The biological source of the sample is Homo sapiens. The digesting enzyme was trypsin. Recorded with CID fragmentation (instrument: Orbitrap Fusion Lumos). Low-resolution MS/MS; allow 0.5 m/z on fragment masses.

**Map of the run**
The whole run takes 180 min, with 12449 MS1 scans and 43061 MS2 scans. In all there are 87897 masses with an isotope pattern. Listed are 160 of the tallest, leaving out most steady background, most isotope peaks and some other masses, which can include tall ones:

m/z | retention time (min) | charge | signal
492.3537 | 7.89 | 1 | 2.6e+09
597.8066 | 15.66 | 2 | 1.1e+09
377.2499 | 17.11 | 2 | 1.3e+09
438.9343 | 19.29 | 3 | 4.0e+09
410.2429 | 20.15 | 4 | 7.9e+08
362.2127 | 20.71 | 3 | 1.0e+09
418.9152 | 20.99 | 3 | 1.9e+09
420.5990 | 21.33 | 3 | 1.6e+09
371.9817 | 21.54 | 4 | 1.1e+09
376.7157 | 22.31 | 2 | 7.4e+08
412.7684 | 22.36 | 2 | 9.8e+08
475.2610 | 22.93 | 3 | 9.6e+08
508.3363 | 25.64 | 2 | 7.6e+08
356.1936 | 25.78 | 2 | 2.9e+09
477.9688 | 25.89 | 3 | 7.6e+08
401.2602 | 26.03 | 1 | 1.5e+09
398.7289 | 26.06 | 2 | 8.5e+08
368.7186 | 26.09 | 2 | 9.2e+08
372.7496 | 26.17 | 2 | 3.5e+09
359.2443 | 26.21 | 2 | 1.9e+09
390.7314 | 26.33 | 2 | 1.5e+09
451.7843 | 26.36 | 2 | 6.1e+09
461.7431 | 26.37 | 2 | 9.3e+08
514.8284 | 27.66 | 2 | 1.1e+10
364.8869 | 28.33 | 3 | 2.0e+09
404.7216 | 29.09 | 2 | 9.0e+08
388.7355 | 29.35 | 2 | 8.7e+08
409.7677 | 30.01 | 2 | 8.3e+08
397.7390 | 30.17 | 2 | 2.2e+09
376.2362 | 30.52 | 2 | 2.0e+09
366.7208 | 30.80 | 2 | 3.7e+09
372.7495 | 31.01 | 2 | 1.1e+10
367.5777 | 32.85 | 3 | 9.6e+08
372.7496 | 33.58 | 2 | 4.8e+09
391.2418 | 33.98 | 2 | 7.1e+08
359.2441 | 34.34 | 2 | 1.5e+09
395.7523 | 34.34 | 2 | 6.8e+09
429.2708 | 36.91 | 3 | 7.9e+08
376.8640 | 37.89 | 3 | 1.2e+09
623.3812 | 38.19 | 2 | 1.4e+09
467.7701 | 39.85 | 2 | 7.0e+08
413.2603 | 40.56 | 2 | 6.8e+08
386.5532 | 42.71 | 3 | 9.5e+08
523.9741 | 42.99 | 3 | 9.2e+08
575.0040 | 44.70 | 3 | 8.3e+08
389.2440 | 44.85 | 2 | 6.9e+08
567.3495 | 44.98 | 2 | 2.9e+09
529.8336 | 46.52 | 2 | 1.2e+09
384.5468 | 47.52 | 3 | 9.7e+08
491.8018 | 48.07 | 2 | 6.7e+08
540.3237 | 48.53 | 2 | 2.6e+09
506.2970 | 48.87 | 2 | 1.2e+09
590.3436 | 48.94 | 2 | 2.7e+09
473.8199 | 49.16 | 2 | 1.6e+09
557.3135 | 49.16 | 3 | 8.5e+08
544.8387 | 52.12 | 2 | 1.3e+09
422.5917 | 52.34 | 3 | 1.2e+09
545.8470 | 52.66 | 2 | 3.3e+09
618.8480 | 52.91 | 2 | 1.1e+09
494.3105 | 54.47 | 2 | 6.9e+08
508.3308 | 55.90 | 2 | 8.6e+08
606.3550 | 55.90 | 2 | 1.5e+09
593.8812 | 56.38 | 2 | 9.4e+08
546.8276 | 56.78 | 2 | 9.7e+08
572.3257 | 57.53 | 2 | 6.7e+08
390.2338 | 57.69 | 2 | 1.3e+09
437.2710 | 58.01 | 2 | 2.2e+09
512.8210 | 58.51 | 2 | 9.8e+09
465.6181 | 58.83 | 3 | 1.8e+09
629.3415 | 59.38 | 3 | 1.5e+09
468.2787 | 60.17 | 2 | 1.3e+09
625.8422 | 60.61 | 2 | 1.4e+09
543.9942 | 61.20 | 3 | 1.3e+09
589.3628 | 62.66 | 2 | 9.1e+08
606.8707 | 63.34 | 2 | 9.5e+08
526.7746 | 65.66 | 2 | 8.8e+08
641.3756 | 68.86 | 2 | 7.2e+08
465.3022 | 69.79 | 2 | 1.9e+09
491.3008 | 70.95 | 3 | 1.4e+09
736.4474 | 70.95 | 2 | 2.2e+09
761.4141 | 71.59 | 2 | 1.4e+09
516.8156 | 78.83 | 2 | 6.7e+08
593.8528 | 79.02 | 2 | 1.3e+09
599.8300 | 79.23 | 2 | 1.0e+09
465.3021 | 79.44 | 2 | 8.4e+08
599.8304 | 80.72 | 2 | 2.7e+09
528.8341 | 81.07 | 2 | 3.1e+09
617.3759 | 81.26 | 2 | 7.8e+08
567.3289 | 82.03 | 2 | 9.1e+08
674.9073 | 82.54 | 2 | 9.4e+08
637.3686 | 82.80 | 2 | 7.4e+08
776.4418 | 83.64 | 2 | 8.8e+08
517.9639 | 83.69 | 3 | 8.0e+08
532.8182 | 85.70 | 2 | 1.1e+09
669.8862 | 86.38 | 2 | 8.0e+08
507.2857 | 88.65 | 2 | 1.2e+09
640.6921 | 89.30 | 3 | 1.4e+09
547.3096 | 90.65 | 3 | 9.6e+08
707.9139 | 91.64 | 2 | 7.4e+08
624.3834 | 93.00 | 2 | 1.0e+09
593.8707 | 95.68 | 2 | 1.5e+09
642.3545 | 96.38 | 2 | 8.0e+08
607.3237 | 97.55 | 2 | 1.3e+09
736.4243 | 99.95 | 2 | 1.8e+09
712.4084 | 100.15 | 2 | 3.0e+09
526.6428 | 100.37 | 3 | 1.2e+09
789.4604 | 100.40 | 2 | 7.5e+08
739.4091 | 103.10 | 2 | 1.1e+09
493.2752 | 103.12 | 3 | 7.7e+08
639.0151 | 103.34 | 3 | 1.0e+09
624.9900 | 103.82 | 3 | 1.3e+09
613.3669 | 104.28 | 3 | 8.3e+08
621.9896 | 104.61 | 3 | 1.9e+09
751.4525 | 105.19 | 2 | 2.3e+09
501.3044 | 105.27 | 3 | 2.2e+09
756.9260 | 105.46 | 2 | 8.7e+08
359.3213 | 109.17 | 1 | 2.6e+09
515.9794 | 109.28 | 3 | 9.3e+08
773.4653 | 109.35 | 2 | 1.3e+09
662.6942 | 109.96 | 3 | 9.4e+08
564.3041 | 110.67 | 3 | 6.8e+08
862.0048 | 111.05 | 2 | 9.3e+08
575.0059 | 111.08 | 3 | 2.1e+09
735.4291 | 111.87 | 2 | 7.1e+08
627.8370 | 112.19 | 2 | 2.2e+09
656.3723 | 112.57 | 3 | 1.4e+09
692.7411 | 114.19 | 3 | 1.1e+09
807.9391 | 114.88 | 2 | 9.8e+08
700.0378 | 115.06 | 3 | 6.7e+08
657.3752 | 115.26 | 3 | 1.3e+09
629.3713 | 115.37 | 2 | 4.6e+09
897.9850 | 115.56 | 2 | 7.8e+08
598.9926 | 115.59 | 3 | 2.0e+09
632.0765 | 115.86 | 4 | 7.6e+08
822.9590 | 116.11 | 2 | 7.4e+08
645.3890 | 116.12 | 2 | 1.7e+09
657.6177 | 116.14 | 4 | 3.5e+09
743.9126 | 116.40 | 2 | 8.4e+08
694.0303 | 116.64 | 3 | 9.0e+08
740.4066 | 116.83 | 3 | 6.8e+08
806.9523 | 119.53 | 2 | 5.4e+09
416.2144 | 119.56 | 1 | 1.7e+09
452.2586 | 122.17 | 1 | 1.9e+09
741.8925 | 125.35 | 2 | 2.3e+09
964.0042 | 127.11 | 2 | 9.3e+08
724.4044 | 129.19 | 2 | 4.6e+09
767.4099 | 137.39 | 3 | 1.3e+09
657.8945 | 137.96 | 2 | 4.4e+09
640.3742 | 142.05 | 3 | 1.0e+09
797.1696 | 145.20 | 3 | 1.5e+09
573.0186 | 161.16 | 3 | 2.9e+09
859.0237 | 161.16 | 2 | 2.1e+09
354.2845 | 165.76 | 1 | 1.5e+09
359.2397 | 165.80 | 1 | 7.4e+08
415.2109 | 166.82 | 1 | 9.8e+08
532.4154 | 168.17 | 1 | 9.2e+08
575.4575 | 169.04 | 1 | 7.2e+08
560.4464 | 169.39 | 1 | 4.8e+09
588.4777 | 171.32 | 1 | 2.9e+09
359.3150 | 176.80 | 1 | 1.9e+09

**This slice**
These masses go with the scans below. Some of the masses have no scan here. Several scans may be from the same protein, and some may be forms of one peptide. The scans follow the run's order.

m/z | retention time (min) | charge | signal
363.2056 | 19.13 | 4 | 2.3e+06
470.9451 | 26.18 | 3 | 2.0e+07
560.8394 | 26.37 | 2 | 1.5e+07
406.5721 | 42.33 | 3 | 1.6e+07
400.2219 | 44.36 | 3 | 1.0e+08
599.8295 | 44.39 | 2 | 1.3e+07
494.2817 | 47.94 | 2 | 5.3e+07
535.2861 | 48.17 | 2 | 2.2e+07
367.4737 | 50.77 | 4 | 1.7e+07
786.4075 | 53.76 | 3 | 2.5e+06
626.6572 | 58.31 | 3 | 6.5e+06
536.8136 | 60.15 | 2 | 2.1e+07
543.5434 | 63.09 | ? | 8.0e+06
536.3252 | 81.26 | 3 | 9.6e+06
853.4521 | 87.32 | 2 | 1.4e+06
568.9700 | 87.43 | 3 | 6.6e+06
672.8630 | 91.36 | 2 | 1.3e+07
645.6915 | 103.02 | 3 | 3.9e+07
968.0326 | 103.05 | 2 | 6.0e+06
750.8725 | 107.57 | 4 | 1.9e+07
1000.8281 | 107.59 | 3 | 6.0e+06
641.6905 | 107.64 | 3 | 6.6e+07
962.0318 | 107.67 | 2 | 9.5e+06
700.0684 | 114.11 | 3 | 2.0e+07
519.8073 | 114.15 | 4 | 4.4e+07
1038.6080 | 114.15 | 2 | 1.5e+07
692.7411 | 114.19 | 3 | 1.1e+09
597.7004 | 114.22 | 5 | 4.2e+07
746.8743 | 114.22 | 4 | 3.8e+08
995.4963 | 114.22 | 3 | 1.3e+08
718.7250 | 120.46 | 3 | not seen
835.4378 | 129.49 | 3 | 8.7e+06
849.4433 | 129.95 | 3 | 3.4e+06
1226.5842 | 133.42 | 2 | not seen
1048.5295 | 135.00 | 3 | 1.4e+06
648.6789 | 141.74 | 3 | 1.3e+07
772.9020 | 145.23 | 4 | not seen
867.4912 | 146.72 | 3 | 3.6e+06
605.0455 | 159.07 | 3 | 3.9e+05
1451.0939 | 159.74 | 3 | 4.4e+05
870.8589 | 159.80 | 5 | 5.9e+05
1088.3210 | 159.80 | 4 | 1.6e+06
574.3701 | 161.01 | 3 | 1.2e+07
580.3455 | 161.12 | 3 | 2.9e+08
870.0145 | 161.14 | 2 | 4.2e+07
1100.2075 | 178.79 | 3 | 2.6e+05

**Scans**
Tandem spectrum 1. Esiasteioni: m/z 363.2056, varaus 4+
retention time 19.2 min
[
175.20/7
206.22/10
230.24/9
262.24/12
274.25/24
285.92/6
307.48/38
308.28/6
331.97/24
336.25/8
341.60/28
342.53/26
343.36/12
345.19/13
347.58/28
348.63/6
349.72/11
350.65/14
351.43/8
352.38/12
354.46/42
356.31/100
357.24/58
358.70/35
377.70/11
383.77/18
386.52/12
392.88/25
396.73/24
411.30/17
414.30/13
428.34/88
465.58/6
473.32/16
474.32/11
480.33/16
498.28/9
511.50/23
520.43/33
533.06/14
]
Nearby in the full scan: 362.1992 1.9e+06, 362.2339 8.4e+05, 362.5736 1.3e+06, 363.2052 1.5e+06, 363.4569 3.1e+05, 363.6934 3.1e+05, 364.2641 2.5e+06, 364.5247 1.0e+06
Suggested sequence: (tmt)-RHFNAPSHVR
How sure: 99%
Source protein: Ribosomal protein uL24-like (RPL26L1, Q9UNX3)
Fragment matches: 175.20 -> y1, 262.24 -> b2 2+, 274.25 -> y2, 411.30 -> y3, 428.34 -> b5 2+, 480.33 -> y4-H2O, 498.28 -> y4, 520.43 -> b7 2+, 533.06 -> y9 2+

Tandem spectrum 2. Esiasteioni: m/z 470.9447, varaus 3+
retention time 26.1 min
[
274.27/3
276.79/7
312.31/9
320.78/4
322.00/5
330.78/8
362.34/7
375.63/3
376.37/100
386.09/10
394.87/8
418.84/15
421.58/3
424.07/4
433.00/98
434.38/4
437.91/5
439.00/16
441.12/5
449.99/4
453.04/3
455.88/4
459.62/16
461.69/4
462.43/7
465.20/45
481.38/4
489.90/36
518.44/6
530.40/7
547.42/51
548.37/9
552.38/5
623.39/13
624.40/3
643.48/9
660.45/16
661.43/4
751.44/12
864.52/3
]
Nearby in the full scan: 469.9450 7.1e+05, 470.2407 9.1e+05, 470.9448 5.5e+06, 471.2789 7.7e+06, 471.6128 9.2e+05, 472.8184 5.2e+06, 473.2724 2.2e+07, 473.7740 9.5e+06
Suggested sequence: (tmt)-HNAAQINGK(tmt)
How sure: 99%
Source protein: PH-interacting protein (PHIP, Q8WWQ0)
Fragment matches: 274.27 -> y3 2+, 276.79 -> b3 2+, 312.31 -> b4 2+, 330.78 -> y4 2+, 376.37 -> y1 or b5 2+, 394.87 -> y5 2+, 433.00 -> b6 2+, 465.20 -> precursor-H2O 3+, 481.38 -> b2, 489.90 -> b7 2+, 518.44 -> b8 2+, 530.40 -> y3-NH3, 547.42 -> y3, 548.37 -> y3 isotope, 552.38 -> b3, 623.39 -> b4, 624.40 -> b4 isotope, 643.48 -> y4-NH3, 660.45 -> y4, 661.43 -> y4 isotope, 751.44 -> b5, 864.52 -> b6

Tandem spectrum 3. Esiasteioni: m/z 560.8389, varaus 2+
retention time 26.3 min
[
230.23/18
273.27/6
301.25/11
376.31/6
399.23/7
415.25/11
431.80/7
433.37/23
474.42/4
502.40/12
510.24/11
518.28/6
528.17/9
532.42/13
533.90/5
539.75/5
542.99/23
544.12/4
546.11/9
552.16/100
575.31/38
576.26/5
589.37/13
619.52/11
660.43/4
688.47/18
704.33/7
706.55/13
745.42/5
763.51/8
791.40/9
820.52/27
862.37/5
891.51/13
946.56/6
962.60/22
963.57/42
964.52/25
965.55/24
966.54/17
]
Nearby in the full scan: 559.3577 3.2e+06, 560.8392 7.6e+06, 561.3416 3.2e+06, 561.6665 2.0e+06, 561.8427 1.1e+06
Suggested sequence: (tmt)-ANSSVGK(tmt)
How sure: 99%
Source protein: Pre-mRNA 3'-end-processing factor FIP1 (FIP1L1, Q6UN15)
Fragment matches: 273.27 -> a1, 301.25 -> b1, 376.31 -> y1, 415.25 -> b2, 433.37 -> y2, 474.42 -> a3, 502.40 -> b3, 532.42 -> y3, 552.16 -> precursor-H2O 2+, 589.37 -> b4, 619.52 -> y4, 660.43 -> a5, 688.47 -> b5, 706.55 -> y5, 745.42 -> b6, 820.52 -> y6

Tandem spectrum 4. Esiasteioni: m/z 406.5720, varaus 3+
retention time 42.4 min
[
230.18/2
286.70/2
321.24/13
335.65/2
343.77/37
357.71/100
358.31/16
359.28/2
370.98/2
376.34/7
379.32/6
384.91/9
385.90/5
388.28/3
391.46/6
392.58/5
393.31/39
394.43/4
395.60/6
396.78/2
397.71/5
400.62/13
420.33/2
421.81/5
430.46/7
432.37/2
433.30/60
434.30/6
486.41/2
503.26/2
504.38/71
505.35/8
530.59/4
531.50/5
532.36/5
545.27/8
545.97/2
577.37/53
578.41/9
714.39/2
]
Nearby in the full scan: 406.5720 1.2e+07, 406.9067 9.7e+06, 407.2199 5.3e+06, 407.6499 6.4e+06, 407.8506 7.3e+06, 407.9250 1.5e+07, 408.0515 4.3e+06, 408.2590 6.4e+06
Suggested sequence: (tmt)-EAFHAGK(tmt)
How sure: 99%
Source protein: Zinc finger protein 419 (ZNF419, Q96HQ0) (or a close relative)
Fragment matches: 321.24 -> y4 2+, 357.71 -> b4 2+, 376.34 -> y1, 393.31 -> b5 2+, 400.62 -> precursor-H2O 3+, 433.30 -> y2, 434.30 -> y2 isotope, 486.41 -> y3-H2O, 504.38 -> y3, 505.35 -> y3 isotope, 577.37 -> b3, 578.41 -> b3 isotope, 714.39 -> b4

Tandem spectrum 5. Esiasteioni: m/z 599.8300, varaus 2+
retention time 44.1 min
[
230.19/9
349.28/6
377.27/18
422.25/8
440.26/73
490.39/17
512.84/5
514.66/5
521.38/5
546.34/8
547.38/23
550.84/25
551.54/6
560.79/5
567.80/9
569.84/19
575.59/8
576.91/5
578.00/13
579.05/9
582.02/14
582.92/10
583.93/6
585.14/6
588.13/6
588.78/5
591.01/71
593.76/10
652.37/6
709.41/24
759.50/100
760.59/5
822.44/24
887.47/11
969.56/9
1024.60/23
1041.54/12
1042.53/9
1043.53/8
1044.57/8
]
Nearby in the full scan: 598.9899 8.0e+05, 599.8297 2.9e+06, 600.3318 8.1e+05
Suggested sequence: (tmt)-FIGPDQHR
How sure: 99%
Source protein: Small ribosomal subunit protein mS39 (PTCD3, Q96EY7)
Fragment matches: 349.28 -> a1, 377.27 -> b1, 422.25 -> y3-H2O, 440.26 -> y3, 490.39 -> b2, 512.84 -> b7 2+, 547.38 -> b3, 591.01 -> precursor-H2O 2+, 652.37 -> y5, 709.41 -> y6, 759.50 -> b5, 760.59 -> b5 isotope, 822.44 -> y7, 887.47 -> b6, 1024.60 -> b7

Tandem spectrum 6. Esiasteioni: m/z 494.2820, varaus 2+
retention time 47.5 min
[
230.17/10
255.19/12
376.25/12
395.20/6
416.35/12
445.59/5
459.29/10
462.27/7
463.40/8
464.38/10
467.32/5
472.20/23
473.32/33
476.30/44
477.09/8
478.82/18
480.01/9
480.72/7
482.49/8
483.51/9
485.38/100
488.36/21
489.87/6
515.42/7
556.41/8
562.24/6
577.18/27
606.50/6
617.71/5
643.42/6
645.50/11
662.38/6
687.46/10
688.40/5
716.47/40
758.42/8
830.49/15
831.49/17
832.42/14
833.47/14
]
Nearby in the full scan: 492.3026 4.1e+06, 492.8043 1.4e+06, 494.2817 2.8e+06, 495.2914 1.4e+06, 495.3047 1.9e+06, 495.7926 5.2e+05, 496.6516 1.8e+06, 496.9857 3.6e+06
Suggested sequence: (tmt)-AGTWAPR
How sure: 95%
Source protein: Alpha-1,6-mannosyl-glycoprotein 2-beta-N-acetylglucosaminyltransferase (MGAT2, Q10469)
Fragment matches: 255.19 -> y2-NH3, 459.29 -> b3, 485.38 -> precursor-H2O 2+, 645.50 -> b4, 687.46 -> y6, 688.40 -> y6 isotope, 716.47 -> b5

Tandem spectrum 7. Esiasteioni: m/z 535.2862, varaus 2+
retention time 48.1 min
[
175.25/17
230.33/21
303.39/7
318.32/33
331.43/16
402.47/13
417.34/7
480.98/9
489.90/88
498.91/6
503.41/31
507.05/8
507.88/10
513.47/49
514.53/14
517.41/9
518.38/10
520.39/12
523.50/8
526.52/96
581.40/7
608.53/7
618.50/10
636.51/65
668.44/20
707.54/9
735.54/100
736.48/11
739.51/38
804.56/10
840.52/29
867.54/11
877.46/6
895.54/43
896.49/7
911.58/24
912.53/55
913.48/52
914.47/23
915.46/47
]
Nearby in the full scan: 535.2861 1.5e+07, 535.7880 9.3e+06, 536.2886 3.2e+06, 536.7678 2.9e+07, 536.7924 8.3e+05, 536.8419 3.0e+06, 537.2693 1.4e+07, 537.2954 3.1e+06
Suggested sequence: (tmt)-TASFVC(cam)R
How sure: 99%
Source protein: Splicing factor, suppressor of white-apricot homolog (SFSWAP, Q12872)
Fragment matches: 175.25 -> y1, 303.39 -> a1, 331.43 -> b1, 402.47 -> b2, 417.34 -> y3-NH3, 526.52 -> precursor-H2O 2+, 581.40 -> y4, 608.53 -> a4, 618.50 -> b4-H2O, 636.51 -> b4, 668.44 -> y5, 707.54 -> a5, 735.54 -> b5, 736.48 -> b5 isotope, 739.51 -> y6, 867.54 -> a6, 877.46 -> b6-H2O, 895.54 -> b6, 896.49 -> b6 isotope

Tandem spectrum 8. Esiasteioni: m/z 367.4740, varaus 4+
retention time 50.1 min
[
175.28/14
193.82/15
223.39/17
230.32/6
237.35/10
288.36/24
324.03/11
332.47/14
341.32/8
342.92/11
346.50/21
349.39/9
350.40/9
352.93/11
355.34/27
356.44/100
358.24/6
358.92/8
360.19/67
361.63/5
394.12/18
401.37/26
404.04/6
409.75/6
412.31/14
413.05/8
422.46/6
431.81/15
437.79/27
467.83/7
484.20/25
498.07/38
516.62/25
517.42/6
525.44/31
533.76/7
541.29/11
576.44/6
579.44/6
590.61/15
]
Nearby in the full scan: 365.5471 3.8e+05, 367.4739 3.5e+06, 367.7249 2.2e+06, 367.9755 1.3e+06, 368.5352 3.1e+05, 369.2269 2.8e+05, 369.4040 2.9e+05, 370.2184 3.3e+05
Suggested sequence: (tmt)-RSPRPQDLIR
How sure: 98%
Source protein: Signal recognition particle subunit SRP68 (SRP68, Q9UHB9)
Fragment matches: 175.28 -> y1, 193.82 -> b1 2+, 237.35 -> b2 2+, 288.36 -> y2, 356.44 -> b7 3+, 401.37 -> y3, 412.31 -> b5 2+, 498.07 -> y8 2+, 516.62 -> y4, 590.61 -> b8 2+

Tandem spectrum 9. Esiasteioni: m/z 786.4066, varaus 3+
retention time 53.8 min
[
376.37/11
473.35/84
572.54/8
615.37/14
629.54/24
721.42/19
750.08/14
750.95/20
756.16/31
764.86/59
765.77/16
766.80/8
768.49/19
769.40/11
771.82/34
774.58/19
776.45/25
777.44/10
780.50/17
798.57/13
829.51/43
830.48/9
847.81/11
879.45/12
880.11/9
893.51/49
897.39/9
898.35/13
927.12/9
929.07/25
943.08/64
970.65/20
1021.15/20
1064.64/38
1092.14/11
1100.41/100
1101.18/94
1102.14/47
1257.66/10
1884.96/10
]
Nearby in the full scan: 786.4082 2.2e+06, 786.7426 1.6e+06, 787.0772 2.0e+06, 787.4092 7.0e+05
Suggested sequence: (tmt)-STSGPRPGC(cam)QPSSPC(cam)VPK(tmt)
How sure: 99%
Source protein: TRAF-type zinc finger domain-containing protein 1 (TRAFD1, O14545)
Fragment matches: 376.37 -> y1, 473.35 -> y2, 572.54 -> y3, 629.54 -> b10 2+, 721.42 -> b12 2+, 756.16 -> b13-H2O 2+, 764.86 -> b13 2+, 771.82 -> y12 2+, 780.50 -> precursor-H2O 3+, 798.57 -> b6-NH3, 829.51 -> y5, 830.48 -> y5 isotope, 893.51 -> b15 2+, 898.35 -> y14 2+ or y6-H2O, 927.12 -> y15 2+, 943.08 -> b16 2+, 970.65 -> y16 2+, 1021.15 -> y17 2+, 1100.41 -> y8, 1257.66 -> b10, 1884.96 -> b16

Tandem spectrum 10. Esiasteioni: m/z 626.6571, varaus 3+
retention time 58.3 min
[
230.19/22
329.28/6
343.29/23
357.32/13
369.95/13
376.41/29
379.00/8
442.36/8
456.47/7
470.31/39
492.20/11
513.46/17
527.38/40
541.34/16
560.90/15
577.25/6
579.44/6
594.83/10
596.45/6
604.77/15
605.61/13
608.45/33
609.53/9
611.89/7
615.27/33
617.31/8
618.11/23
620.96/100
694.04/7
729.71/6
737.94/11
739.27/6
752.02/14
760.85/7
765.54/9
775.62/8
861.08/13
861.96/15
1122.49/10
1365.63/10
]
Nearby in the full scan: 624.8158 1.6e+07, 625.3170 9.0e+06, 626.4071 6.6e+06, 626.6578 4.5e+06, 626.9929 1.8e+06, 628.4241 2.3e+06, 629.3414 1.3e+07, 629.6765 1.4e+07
Suggested sequence: (tmt)-VYLC(cam)NQDENHK(tmt)
How sure: 99%
Source protein: Desmocollin-2 (DSC2, Q02487)
Fragment matches: 329.28 -> b1, 376.41 -> y1, 379.00 -> y4 2+, 492.20 -> b2 or y6-NH3 2+, 513.46 -> y2, 617.31 -> b8-H2O 2+, 620.96 -> precursor-H2O 3+, 694.04 -> y9 2+, 752.02 -> b10 2+, 765.54 -> b4, 775.62 -> y10 2+, 1122.49 -> b7, 1365.63 -> b9

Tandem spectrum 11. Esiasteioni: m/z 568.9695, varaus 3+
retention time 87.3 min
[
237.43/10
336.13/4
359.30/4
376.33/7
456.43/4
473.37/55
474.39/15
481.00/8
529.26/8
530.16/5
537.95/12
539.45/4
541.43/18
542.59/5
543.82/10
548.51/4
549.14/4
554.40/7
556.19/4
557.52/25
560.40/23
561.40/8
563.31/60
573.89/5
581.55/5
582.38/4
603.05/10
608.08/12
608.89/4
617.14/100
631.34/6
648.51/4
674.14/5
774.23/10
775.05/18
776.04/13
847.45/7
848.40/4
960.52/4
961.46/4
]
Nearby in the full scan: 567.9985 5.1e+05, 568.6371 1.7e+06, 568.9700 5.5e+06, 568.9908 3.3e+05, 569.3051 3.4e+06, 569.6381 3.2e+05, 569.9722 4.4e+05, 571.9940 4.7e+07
Suggested sequence: (tmt)-WNSDDLNASPK(tmt)
How sure: 99%
Source protein: TELO2-interacting protein 1 homolog (TTI1, O43156)
Fragment matches: 237.43 -> y2 2+, 359.30 -> y1-NH3, 376.33 -> y1, 456.43 -> y2-NH3, 473.37 -> y2, 474.39 -> y2 isotope, 481.00 -> b6 2+, 537.95 -> b7 2+, 560.40 -> y3, 561.40 -> y3 isotope, 563.31 -> precursor-H2O 3+, 608.08 -> b9-H2O 2+, 617.14 -> b9 2+, 631.34 -> y4, 847.45 -> b5, 848.40 -> b5 isotope, 960.52 -> b6

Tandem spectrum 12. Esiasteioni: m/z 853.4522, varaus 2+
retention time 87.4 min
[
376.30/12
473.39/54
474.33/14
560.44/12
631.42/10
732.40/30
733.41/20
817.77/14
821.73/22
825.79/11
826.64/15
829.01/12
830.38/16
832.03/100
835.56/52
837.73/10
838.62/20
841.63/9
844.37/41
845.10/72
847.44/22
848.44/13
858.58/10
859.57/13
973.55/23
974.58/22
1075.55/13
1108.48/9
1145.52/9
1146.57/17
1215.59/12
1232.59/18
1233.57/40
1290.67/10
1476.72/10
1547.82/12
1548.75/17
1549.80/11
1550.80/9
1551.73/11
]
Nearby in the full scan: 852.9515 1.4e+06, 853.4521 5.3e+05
Suggested sequence: (tmt)-WNSDDLNASPK(tmt) via the M+1 peak
How sure: 95%
Source protein: TELO2-interacting protein 1 homolog (TTI1, O43156)
Fragment matches: 376.30 -> y1, 473.39 -> y2, 474.33 -> y2 isotope, 560.44 -> y3, 631.42 -> y4, 732.40 -> b4, 830.38 -> b5-NH3, 841.63 -> y6-NH3, 844.37 -> precursor-H2O 2+, 847.44 -> b5, 848.44 -> b5 isotope, 858.58 -> y6, 973.55 -> y7, 1145.52 -> b8, 1215.59 -> b9-NH3, 1232.59 -> b9

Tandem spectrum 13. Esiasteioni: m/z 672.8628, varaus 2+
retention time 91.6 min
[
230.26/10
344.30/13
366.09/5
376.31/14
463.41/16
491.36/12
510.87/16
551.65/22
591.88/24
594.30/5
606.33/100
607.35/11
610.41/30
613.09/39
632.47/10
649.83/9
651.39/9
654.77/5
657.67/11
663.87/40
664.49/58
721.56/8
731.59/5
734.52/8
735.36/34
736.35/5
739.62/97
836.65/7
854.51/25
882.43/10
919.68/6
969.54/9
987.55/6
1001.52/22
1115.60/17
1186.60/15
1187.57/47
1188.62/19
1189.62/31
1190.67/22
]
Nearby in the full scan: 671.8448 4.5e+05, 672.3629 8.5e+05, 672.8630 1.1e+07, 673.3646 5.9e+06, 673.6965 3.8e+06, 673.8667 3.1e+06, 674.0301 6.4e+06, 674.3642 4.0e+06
Suggested sequence: (tmt)-NFDEFSK(tmt)
How sure: 99%
Source protein: Mediator of RNA polymerase II transcription subunit 1 (MED1, Q15648)
Fragment matches: 344.30 -> b1, 376.31 -> y1, 463.41 -> y2 or a2, 491.36 -> b2, 606.33 -> b3, 607.35 -> b3 isotope, 610.41 -> y3, 663.87 -> precursor-H2O 2+, 735.36 -> b4, 736.35 -> b4 isotope, 739.62 -> y4, 836.65 -> y5-H2O, 854.51 -> y5, 882.43 -> b5, 969.54 -> b6, 1001.52 -> y6

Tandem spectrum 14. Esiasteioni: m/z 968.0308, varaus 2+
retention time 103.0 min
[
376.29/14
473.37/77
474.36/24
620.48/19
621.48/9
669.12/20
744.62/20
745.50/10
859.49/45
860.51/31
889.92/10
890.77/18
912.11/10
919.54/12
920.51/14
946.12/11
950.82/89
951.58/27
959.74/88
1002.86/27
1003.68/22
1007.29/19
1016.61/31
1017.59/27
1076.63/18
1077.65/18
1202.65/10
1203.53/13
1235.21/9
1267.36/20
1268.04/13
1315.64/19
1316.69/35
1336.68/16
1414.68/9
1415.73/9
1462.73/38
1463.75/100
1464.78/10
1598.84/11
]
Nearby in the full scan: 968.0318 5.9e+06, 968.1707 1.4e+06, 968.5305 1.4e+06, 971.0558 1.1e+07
Suggested sequence: (tmt)-EQLGSDQTNLFPK(tmt)
How sure: 99%
Source protein: Late secretory pathway protein AVL9 homolog (AVL9, Q8NBF6)
Fragment matches: 376.29 -> y1, 473.37 -> y2, 474.36 -> y2 isotope, 620.48 -> y3, 621.48 -> y3 isotope, 744.62 -> b5, 745.50 -> b5 isotope, 859.49 -> b6, 860.51 -> b6 isotope, 1076.63 -> y7, 1202.65 -> b9, 1315.64 -> b10, 1462.73 -> b11

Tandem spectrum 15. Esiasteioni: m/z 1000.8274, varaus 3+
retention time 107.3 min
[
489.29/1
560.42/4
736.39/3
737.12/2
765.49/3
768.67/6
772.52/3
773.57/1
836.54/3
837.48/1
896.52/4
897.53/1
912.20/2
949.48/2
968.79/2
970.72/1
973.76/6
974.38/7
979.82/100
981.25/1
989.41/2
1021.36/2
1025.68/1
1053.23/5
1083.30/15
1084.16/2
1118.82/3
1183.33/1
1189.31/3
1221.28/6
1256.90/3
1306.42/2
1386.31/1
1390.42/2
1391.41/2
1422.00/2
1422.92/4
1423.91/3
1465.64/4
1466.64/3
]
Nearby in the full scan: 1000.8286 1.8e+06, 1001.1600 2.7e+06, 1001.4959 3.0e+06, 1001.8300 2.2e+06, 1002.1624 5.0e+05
Suggested sequence: (tmt)-C(cam)VFEMPNENDK(tmt)LNDM(ox)EPSK(tmt)
How sure: 99%
Source protein: Vesicle-associated membrane protein-associated protein A (VAPA, Q9P0L0)
Fragment matches: 560.42 -> y3, 765.49 -> b4, 768.67 -> y9 2+, 836.54 -> y5, 837.48 -> y5 isotope, 896.52 -> b5, 897.53 -> b5 isotope, 912.20 -> b11 2+, 968.79 -> b12 2+, 1053.23 -> y14 2+, 1083.30 -> b14 2+, 1118.82 -> y15 2+, 1221.28 -> b16 2+, 1256.90 -> y17 2+, 1465.64 -> b10, 1466.64 -> b10 isotope

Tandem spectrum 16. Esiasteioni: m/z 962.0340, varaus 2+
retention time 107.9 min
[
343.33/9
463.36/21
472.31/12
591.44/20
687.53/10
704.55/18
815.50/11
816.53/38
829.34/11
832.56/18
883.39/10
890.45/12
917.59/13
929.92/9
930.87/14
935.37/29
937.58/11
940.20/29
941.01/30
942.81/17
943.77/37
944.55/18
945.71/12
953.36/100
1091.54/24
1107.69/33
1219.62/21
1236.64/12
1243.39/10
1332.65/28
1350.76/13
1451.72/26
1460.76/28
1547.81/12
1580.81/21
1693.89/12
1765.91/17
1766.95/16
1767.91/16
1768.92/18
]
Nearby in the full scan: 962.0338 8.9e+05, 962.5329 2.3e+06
Suggested sequence: (tmt)-LETNEFQQLQSK(tmt)
How sure: 99%
Source protein: Inhibitor of nuclear factor kappa-B kinase-interacting protein (IKBIP, Q70UQ0)
Fragment matches: 343.33 -> b1, 463.36 -> y2, 472.31 -> b2, 591.44 -> y3, 687.53 -> b4 or y4-NH3, 704.55 -> y4, 815.50 -> y5-NH3, 816.53 -> b5, 832.56 -> y5, 953.36 -> precursor-H2O 2+, 1091.54 -> b7, 1107.69 -> y7, 1219.62 -> b8, 1236.64 -> y8, 1332.65 -> b9, 1350.76 -> y9, 1451.72 -> y10, 1460.76 -> b10, 1547.81 -> b11, 1580.81 -> y11

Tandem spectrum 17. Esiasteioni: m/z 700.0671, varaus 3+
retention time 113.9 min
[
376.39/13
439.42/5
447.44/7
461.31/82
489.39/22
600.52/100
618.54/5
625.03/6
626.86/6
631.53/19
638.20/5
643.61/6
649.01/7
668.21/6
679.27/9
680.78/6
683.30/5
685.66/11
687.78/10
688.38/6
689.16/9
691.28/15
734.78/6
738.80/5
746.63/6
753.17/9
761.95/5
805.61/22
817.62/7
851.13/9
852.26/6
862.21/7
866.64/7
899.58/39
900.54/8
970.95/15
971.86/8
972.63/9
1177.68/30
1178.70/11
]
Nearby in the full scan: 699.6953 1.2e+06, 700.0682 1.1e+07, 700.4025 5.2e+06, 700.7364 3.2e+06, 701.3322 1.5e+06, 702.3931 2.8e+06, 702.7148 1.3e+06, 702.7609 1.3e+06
Suggested sequence: (tmt)-HEQILVLDPPTDLK(tmt) plus a sodium ion in place of a proton (+21.982 Da), site not determined
How sure: 40%
Alternative assignments: something unlisted 60%
Source protein: Vesicle-associated membrane protein-associated protein A (VAPA, Q9P0L0), if the peptide is right
Fragment matches: 376.39 -> y1, 489.39 -> y2, 600.52 -> b8 2+, 625.03 -> y9 2+, 649.01 -> b9 2+, 805.61 -> b12 2+, 862.21 -> b13 2+, 866.64 -> y13 2+, 899.58 -> y6, 900.54 -> y6 isotope

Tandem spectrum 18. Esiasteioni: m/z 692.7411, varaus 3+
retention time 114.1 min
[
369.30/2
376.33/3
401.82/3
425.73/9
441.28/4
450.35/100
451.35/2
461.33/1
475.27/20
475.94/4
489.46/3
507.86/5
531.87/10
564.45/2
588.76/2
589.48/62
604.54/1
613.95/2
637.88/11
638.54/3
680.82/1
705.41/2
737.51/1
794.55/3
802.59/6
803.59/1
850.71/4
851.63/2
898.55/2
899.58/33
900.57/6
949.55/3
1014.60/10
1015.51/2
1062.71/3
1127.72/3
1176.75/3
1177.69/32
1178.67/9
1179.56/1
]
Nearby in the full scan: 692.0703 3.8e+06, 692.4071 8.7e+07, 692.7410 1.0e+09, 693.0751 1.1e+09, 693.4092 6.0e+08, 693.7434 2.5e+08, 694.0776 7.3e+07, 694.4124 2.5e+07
Suggested sequence: (tmt)-HEQILVLDPPTDLK(tmt)
How sure: 99%
Source protein: Vesicle-associated membrane protein-associated protein A (VAPA, Q9P0L0)
Fragment matches: 369.30 -> b4 2+, 376.33 -> y1, 401.82 -> y5 2+, 425.73 -> b5 2+, 450.35 -> y6 2+, 475.27 -> b6 2+, 489.46 -> y2, 507.86 -> y7 2+, 531.87 -> b7 2+, 589.48 -> b8 2+, 637.88 -> b9 2+, 737.51 -> b4, 794.55 -> b12 2+, 802.59 -> y5, 803.59 -> y5 isotope, 899.58 -> y6, 900.57 -> y6 isotope, 949.55 -> b6, 1014.60 -> y7, 1015.51 -> y7 isotope, 1062.71 -> b7, 1127.72 -> y8, 1177.69 -> b8, 1178.67 -> b8 isotope

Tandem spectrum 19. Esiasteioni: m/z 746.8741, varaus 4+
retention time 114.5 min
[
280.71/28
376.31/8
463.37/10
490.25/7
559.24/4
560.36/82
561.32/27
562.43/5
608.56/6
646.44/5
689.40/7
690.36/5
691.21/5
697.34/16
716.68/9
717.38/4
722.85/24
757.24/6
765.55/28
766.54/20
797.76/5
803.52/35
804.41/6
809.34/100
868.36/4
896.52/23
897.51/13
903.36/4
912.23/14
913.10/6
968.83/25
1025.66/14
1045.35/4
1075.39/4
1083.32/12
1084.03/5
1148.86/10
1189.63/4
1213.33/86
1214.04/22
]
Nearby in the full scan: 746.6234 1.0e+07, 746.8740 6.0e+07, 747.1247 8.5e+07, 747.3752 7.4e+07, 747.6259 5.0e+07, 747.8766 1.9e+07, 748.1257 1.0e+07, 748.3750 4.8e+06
Against scan 15, this peptide measures about 15.99 Da lighter. The peaks in common include that scan's b4, b5, b11 2+, b12 2+, b14 2+ and y3. Moved by the same mass, divided by the ion's charge: scan 15's b16 2+ to 1213.33, y14 2+ to 1045.35.
Suggested sequence: (tmt)-C(cam)VFEMPNENDK(tmt)LNDMEPSK(tmt)
How sure: 99%
Source protein: Vesicle-associated membrane protein-associated protein A (VAPA, Q9P0L0)
Fragment matches: 280.71 -> y3 2+, 376.31 -> y1, 463.37 -> y2, 560.36 -> y3, 561.32 -> y3 isotope, 689.40 -> y4, 697.34 -> y14 3+, 765.55 -> b4, 803.52 -> y5-NH3, 804.41 -> y5-NH3 isotope, 896.52 -> b5, 897.51 -> b5 isotope, 912.23 -> b11 2+, 968.83 -> b12 2+, 1025.66 -> b13 2+, 1045.35 -> y14 2+, 1083.32 -> b14 2+, 1148.86 -> b15 2+, 1213.33 -> b16 2+

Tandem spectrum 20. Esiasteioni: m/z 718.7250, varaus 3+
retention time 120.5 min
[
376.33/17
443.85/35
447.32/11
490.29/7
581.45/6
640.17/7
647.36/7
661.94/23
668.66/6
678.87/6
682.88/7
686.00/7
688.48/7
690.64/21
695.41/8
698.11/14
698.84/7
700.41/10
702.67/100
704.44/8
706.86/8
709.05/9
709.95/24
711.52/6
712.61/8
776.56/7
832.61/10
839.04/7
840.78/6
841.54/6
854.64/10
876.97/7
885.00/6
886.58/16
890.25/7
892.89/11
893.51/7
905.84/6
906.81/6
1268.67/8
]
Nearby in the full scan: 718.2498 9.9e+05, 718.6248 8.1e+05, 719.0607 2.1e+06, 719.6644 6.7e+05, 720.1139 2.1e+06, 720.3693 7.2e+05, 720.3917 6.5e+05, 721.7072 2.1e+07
Suggested sequence: unidentified

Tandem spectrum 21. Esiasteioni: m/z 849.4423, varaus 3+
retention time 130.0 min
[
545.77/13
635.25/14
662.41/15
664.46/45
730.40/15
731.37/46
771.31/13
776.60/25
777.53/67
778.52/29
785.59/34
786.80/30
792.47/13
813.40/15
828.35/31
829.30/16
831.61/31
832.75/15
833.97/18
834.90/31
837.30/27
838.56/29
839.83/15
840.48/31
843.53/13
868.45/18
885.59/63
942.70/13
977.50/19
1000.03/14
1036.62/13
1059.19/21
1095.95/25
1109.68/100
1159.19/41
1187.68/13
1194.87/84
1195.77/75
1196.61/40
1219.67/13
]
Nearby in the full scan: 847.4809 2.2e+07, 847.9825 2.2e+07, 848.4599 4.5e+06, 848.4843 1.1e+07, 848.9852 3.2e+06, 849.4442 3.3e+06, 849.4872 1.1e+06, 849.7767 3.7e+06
Suggested sequence: no confident match

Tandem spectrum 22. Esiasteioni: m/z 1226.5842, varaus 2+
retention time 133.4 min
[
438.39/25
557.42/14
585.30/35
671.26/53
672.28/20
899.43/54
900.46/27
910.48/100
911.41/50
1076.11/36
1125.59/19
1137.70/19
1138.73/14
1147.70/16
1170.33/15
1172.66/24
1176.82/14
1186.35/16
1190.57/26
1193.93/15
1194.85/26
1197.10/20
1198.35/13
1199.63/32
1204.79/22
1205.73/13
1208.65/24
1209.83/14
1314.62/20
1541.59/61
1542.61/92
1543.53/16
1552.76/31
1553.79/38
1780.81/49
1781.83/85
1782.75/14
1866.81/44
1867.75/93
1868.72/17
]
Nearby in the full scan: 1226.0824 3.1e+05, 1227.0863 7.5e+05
Suggested sequence: (tmt)-AHFPLDVQWNDLDYMDSR via the M+1 peak
How sure: 90%
Source protein: Lysosomal alpha-glucosidase (GAA, P10253)
Fragment matches: 438.39 -> b2, 557.42 -> a3, 585.30 -> b3, 671.26 -> y5, 672.28 -> y5 isotope, 899.43 -> y7, 900.46 -> y7 isotope, 910.48 -> b6, 911.41 -> b6 isotope, 1076.11 -> y17 2+, 1137.70 -> b8, 1138.73 -> b8 isotope, 1314.62 -> y10, 1541.59 -> y12, 1552.76 -> b11, 1780.81 -> b13, 1866.81 -> y15

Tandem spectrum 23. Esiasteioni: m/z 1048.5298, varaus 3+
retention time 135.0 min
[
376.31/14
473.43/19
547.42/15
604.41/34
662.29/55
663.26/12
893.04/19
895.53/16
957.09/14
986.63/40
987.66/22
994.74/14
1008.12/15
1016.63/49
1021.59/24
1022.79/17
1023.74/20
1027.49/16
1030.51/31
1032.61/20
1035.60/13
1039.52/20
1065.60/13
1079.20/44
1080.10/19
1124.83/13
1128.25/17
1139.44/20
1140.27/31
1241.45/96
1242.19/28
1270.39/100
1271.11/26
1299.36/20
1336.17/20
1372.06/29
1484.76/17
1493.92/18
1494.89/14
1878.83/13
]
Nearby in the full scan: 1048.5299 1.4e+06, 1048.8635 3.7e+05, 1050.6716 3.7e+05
Suggested sequence: (tmt)-DSDDGPIMWVRPGEQMIPVADMPK(tmt) via the M+1 peak
How sure: 85%
Alternative assignments: something unlisted 15%
Source protein: Lysine-specific demethylase RSBN1L (RSBN1L, Q6PCB5)
Fragment matches: 376.31 -> y1, 473.43 -> y2, 547.42 -> b3, 604.41 -> y3, 662.29 -> b4, 663.26 -> b4 isotope, 893.04 -> b14 2+, 957.09 -> b15 2+, 986.63 -> y7, 987.66 -> y7 isotope, 1032.61 -> a8, 1079.20 -> b17 2+, 1241.45 -> y20 2+, 1270.39 -> b21 2+, 1484.76 -> b11-NH3

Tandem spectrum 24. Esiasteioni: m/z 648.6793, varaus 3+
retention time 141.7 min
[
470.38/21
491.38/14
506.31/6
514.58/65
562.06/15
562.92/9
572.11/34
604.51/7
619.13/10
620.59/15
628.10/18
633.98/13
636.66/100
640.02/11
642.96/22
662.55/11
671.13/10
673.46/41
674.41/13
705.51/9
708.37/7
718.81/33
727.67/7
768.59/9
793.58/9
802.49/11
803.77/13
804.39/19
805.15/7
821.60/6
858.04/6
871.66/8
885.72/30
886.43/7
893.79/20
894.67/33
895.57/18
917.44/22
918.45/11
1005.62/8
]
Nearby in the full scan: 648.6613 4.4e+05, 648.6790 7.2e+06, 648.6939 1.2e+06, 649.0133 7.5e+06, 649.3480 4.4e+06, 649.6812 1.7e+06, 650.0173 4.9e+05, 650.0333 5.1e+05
Suggested sequence: (tmt)-GLGTDEDAIISVLAYR with a sodium ion in place of a proton (+21.982 Da) (unlocalised)
How sure: 40%
Alternative assignments: something unlisted 60%
Source protein: Annexin A4 (ANXA4, P09525), if the peptide is right
Fragment matches: 572.11 -> y10 2+, 619.13 -> b10 2+, 636.66 -> y11 2+, 642.96 -> precursor-H2O 3+, 662.55 -> b11 2+, 673.46 -> b5, 674.41 -> b5 isotope, 708.37 -> y6, 768.59 -> b13 2+, 802.49 -> b6, 804.39 -> y7-NH3 or b14 2+, 821.60 -> y7, 885.72 -> b15 2+, 1005.62 -> y9

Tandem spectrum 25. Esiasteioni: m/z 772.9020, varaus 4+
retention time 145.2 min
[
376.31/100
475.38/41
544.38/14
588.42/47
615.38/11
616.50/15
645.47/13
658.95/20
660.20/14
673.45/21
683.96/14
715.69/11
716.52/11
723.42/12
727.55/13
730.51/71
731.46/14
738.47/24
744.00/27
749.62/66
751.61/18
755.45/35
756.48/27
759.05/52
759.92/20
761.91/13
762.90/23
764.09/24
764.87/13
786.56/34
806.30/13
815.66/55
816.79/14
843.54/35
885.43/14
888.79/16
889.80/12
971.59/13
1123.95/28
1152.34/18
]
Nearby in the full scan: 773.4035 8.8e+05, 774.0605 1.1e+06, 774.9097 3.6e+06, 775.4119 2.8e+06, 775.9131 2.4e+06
Suggested sequence: (tmt)-VESGALGPEENFLSLDDILMSHEK(tmt)
How sure: 90%
Source protein: DNA replication complex GINS protein PSF3 (GINS3, Q9BRX5)
Fragment matches: 376.31 -> y1, 645.47 -> a5, 658.95 -> y9 2+, 673.45 -> b5, 715.69 -> y10 2+, 730.51 -> b12 2+, 749.62 -> y17 3+, 759.05 -> y11 2+, 786.56 -> b6, 815.66 -> y12 2+, 843.54 -> b7, 1123.95 -> y17 2+, 1152.34 -> y18 2+

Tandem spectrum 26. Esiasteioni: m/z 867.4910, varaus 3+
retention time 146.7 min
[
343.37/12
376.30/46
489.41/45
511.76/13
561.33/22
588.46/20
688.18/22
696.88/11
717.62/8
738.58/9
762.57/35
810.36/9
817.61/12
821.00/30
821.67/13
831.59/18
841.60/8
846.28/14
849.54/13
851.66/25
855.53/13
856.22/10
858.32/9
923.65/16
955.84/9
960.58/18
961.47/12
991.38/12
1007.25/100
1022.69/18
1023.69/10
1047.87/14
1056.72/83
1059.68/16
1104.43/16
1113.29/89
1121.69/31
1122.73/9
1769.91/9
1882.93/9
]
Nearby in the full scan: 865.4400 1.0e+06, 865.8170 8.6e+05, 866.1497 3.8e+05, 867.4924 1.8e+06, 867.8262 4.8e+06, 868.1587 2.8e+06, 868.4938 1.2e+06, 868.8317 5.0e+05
Suggested sequence: (tmt)-IPEQIIVVDSSMVENEVIK(tmt)
How sure: 99%
Source protein: General transcription factor 3C polypeptide 1 (GTF3C1, Q12789)
Fragment matches: 343.37 -> b1, 376.30 -> y1, 489.41 -> y2, 588.46 -> y3, 696.88 -> b11-H2O 2+, 717.62 -> y4, 762.57 -> b12-H2O 2+, 821.00 -> b13 2+, 831.59 -> y5, 923.65 -> b6, 960.58 -> y6, 961.47 -> y6 isotope, 1007.25 -> b16 2+, 1022.69 -> b7, 1023.69 -> b7 isotope, 1047.87 -> b17-H2O 2+, 1056.72 -> b17 2+, 1059.68 -> y7, 1104.43 -> b18-H2O 2+, 1113.29 -> b18 2+, 1121.69 -> b8, 1122.73 -> b8 isotope, 1769.91 -> b14

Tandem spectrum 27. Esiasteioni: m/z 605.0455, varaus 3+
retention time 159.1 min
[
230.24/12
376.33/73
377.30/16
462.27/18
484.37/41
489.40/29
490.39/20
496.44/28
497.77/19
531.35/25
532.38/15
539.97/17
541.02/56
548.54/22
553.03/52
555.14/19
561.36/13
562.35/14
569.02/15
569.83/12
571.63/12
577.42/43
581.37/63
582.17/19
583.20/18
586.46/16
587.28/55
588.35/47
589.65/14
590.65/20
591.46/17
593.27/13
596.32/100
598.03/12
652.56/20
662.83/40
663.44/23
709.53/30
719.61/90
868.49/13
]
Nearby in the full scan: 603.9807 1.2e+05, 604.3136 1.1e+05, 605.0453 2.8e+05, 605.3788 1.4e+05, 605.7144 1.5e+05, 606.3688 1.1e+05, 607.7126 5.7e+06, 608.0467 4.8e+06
Suggested sequence: (tmt)-FSTLSLLLGYLK(tmt)
How sure: 90%
Source protein: TELO2-interacting protein 1 homolog (TTI1, O43156)
Fragment matches: 376.33 -> y1, 489.40 -> y2, 496.44 -> b7 2+, 553.03 -> b8 2+, 581.37 -> b9 2+, 652.56 -> y3, 662.83 -> b10 2+, 709.53 -> y4

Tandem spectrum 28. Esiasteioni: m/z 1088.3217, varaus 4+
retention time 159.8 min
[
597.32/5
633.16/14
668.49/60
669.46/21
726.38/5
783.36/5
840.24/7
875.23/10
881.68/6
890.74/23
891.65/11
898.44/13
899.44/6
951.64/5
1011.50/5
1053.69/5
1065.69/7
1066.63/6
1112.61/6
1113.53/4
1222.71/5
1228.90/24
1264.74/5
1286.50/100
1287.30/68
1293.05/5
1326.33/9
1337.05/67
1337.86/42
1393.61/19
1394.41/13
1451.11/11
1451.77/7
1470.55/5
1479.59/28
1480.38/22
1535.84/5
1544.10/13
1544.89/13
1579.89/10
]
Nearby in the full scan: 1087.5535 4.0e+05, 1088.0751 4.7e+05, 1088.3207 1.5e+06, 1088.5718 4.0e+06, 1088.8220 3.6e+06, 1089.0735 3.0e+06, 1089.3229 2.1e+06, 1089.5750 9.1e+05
Suggested sequence: (tmt)-VEPIPWNQAEGDLTPDEVVALVGQGLQEGERDFGVK(tmt)
How sure: 90%
Source protein: Adenosine deaminase (ADA, P00813)
Fragment matches: 633.16 -> b9 2+ or y9 2+, 668.49 -> b4, 669.46 -> b4 isotope, 875.23 -> y14 2+, 890.74 -> b14 2+, 951.64 -> b6, 1065.69 -> b7, 1264.74 -> b9, 1286.50 -> y22 2+, 1337.05 -> y23 2+, 1451.11 -> y25 2+, 1479.59 -> y26 2+ or b26 2+, 1544.10 -> y27 2+

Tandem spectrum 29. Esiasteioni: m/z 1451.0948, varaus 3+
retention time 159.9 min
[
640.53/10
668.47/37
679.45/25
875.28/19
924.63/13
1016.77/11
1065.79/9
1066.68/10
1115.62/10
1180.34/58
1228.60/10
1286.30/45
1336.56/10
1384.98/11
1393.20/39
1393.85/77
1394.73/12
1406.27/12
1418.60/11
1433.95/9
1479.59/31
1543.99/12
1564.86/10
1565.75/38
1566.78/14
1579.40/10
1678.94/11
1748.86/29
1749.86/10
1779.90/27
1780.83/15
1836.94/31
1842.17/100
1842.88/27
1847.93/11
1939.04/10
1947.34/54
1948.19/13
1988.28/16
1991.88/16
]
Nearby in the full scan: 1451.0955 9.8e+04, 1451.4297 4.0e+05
Suggested sequence: (tmt)-VEPIPWNQAEGDLTPDEVVALVGQGLQEGERDFGVK(tmt) via the M+1 peak
How sure: 65%
Alternative assignments: (tmt)-VEPIPWN(deam)QAEGDLTPDEVVALVGQGLQEGERDFGVK(tmt) 20%; something unlisted 15%
Either deamidation, or the instrument picked a heavier isotope.
Source protein: Adenosine deaminase (ADA, P00813)
Fragment matches under the best match: 668.47 -> b4, 679.45 -> y4, 875.28 -> y14 2+, 924.63 -> y15 2+, 1016.77 -> y17 2+, 1065.79 -> b7 or y18 2+, 1115.62 -> y19 2+, 1180.34 -> y20 2+, 1228.60 -> y32 3+ or y21-H2O 2+, 1286.30 -> y22 2+, 1336.56 -> y23 2+, 1393.20 -> y24 2+, 1393.85 -> y10 or b10, 1479.59 -> y26 2+ or b26 2+, 1543.99 -> y27 2+, 1565.75 -> b12, 1566.78 -> b12 isotope, 1579.40 -> y28 2+, 1678.94 -> b13, 1748.86 -> y14, 1749.86 -> y14 isotope, 1779.90 -> b14, 1780.83 -> b14 isotope, 1842.17 -> y32 2+, 1847.93 -> y15, 1947.34 -> y34 2+, 1988.28 -> b35 2+, 1991.88 -> b16

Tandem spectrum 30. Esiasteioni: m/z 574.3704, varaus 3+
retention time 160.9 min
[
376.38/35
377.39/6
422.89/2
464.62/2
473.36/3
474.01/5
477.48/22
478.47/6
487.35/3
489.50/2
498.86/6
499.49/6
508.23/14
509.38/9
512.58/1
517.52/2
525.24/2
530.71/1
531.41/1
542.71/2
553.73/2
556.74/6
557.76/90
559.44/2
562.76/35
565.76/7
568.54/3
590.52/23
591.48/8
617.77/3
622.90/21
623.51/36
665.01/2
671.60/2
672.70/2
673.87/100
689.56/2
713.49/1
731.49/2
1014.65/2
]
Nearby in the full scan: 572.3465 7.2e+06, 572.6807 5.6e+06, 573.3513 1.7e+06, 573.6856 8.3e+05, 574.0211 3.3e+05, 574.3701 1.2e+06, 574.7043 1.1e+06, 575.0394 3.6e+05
Suggested sequence: (tmt)-AIFAVLTSVLTK(tmt)
How sure: 90%
Source protein: General transcription factor 3C polypeptide 3 (GTF3C3, Q9Y5Q9)
Fragment matches: 376.38 -> y1, 377.39 -> y1 isotope, 422.89 -> b6 2+, 473.36 -> b7 2+, 477.48 -> y2, 478.47 -> y2 isotope, 508.23 -> b8-H2O 2+, 557.76 -> b9-H2O 2+, 568.54 -> precursor-H2O 3+, 590.52 -> y3, 591.48 -> y3 isotope, 622.90 -> b10 2+, 671.60 -> y4-H2O, 673.87 -> b11 2+, 689.56 -> y4, 731.49 -> b5

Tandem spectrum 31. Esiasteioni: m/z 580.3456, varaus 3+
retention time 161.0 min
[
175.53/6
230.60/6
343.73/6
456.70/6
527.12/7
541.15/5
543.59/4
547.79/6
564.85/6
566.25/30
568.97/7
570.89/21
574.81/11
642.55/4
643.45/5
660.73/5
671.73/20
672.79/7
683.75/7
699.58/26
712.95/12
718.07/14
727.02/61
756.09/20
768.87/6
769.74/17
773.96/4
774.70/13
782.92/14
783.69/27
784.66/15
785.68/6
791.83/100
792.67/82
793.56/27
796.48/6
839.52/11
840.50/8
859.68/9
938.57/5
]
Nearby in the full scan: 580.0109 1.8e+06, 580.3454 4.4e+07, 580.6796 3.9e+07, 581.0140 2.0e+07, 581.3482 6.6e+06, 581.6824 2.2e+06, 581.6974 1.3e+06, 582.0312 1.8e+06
Suggested sequence: (tmt)-NTNQRLEPIRLR
How sure: 90%
Source protein: E3 ubiquitin-protein ligase RNF6 (RNF6, Q9Y252)
Fragment matches: 527.12 -> y8 2+, 543.59 -> b7 2+, 773.96 -> b11-H2O 2+, 782.92 -> b11 2+, 938.57 -> b6-H2O

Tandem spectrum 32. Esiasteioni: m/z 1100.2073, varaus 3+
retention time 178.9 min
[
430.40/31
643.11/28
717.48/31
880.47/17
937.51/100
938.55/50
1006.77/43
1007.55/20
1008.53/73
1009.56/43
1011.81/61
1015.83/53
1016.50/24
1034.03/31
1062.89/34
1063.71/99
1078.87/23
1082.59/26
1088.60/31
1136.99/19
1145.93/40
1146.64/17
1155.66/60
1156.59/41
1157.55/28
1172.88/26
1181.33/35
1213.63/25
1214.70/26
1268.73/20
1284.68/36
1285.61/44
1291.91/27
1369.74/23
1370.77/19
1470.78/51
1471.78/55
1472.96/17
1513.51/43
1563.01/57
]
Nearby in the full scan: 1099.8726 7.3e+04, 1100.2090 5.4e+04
Suggested sequence: unassigned

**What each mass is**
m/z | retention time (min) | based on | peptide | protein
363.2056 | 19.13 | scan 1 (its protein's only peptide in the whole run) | (tmt)-RHFNAPSHVR | RPL26L1 (rests on one peptide)
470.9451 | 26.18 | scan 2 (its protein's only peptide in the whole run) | (tmt)-HNAAQINGK(tmt) | PHIP (rests on one peptide)
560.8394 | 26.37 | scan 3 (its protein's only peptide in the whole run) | (tmt)-ANSSVGK(tmt) | FIP1L1 (rests on one peptide)
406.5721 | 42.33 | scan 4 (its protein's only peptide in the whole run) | (tmt)-EAFHAGK(tmt) | ZNF419 (or a close relative) (rests on one peptide)
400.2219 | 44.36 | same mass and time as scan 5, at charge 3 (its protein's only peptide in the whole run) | (tmt)-FIGPDQHR | PTCD3 (rests on one peptide)
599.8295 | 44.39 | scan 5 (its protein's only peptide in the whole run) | (tmt)-FIGPDQHR | PTCD3 (rests on one peptide)
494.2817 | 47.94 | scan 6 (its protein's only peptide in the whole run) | (tmt)-AGTWAPR | MGAT2 (rests on one peptide)
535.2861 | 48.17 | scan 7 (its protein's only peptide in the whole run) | (tmt)-TASFVC(cam)R | SFSWAP (rests on one peptide)
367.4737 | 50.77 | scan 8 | (tmt)-RSPRPQDLIR | SRP68
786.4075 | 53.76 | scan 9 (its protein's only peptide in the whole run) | (tmt)-STSGPRPGC(cam)QPSSPC(cam)VPK(tmt) | TRAFD1 (rests on one peptide)
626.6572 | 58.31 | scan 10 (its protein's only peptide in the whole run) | (tmt)-VYLC(cam)NQDENHK(tmt) | DSC2 (rests on one peptide)
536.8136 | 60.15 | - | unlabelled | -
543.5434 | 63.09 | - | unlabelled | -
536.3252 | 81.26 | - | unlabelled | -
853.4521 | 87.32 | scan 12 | (tmt)-WNSDDLNASPK(tmt) via the M+1 peak | TTI1
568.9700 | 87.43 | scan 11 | (tmt)-WNSDDLNASPK(tmt) | TTI1
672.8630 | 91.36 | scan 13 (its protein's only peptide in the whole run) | (tmt)-NFDEFSK(tmt) | MED1 (rests on one peptide)
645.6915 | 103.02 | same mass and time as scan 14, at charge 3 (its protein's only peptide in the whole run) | (tmt)-EQLGSDQTNLFPK(tmt) | AVL9 (rests on one peptide)
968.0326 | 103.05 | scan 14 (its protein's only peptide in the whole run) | (tmt)-EQLGSDQTNLFPK(tmt) | AVL9 (rests on one peptide)
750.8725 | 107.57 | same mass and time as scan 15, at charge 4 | (tmt)-C(cam)VFEMPNENDK(tmt)LNDM(ox)EPSK(tmt) | VAPA
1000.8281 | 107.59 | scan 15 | (tmt)-C(cam)VFEMPNENDK(tmt)LNDM(ox)EPSK(tmt) | VAPA
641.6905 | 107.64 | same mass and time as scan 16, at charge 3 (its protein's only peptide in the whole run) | (tmt)-LETNEFQQLQSK(tmt) | IKBIP (rests on one peptide)
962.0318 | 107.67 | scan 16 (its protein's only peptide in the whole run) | (tmt)-LETNEFQQLQSK(tmt) | IKBIP (rests on one peptide)
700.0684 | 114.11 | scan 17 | (tmt)-HEQILVLDPPTDLK(tmt) and a sodium ion in place of a proton (+21.982 Da), position not fixed by the fragments (only a guess) | VAPA, if the peptide is right
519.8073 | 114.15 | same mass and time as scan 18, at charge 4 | (tmt)-HEQILVLDPPTDLK(tmt) | VAPA
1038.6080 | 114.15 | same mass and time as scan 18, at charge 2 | (tmt)-HEQILVLDPPTDLK(tmt) | VAPA
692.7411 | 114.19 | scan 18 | (tmt)-HEQILVLDPPTDLK(tmt) | VAPA
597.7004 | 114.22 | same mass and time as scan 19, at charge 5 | (tmt)-C(cam)VFEMPNENDK(tmt)LNDMEPSK(tmt) | VAPA
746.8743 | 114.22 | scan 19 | (tmt)-C(cam)VFEMPNENDK(tmt)LNDMEPSK(tmt) | VAPA
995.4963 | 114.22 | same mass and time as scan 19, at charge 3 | (tmt)-C(cam)VFEMPNENDK(tmt)LNDMEPSK(tmt) | VAPA
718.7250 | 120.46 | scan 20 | unlabelled | -
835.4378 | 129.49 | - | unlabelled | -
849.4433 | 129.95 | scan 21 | unlabelled | -
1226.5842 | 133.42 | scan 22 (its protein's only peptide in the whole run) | (tmt)-AHFPLDVQWNDLDYMDSR via the M+1 peak | GAA (rests on one peptide)
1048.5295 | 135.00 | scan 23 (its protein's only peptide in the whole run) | (tmt)-DSDDGPIMWVRPGEQMIPVADMPK(tmt) via the M+1 peak | RSBN1L (rests on one peptide)
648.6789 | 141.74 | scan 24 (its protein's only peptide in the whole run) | (tmt)-GLGTDEDAIISVLAYR + a sodium ion in place of a proton (+21.982 Da) (site open) (only a guess) | ANXA4, if the peptide is right (rests on one peptide)
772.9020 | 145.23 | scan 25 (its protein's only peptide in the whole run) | (tmt)-VESGALGPEENFLSLDDILMSHEK(tmt) | GINS3 (rests on one peptide)
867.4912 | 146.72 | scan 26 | (tmt)-IPEQIIVVDSSMVENEVIK(tmt) | GTF3C1
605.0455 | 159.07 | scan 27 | (tmt)-FSTLSLLLGYLK(tmt) | TTI1
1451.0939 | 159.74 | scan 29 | (tmt)-VEPIPWNQAEGDLTPDEVVALVGQGLQEGERDFGVK(tmt) via the M+1 peak (uncertain) | ADA
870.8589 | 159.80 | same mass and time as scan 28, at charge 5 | (tmt)-VEPIPWNQAEGDLTPDEVVALVGQGLQEGERDFGVK(tmt) | ADA
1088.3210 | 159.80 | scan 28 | (tmt)-VEPIPWNQAEGDLTPDEVVALVGQGLQEGERDFGVK(tmt) | ADA
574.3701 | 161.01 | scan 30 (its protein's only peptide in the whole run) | (tmt)-AIFAVLTSVLTK(tmt) | GTF3C3 (rests on one peptide)
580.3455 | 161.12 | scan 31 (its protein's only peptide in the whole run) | (tmt)-NTNQRLEPIRLR | RNF6 (rests on one peptide)
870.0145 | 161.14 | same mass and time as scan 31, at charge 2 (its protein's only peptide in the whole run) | (tmt)-NTNQRLEPIRLR | RNF6 (rests on one peptide)
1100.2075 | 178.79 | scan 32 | unlabelled | -

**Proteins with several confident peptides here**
- Scans 11, 12 and 27: 2 peptides of TELO2-interacting protein 1 homolog (TTI1, O43156). These scans cover residues 398-409 and 451-461 of its 1089 residues.
- Scans 15, 18 and 19: 2 peptides of Vesicle-associated membrane protein-associated protein A (VAPA, Q9P0L0). These scans cover residues 11-24 and 128-146 of its 249 residues. Scan 17 may belong here too.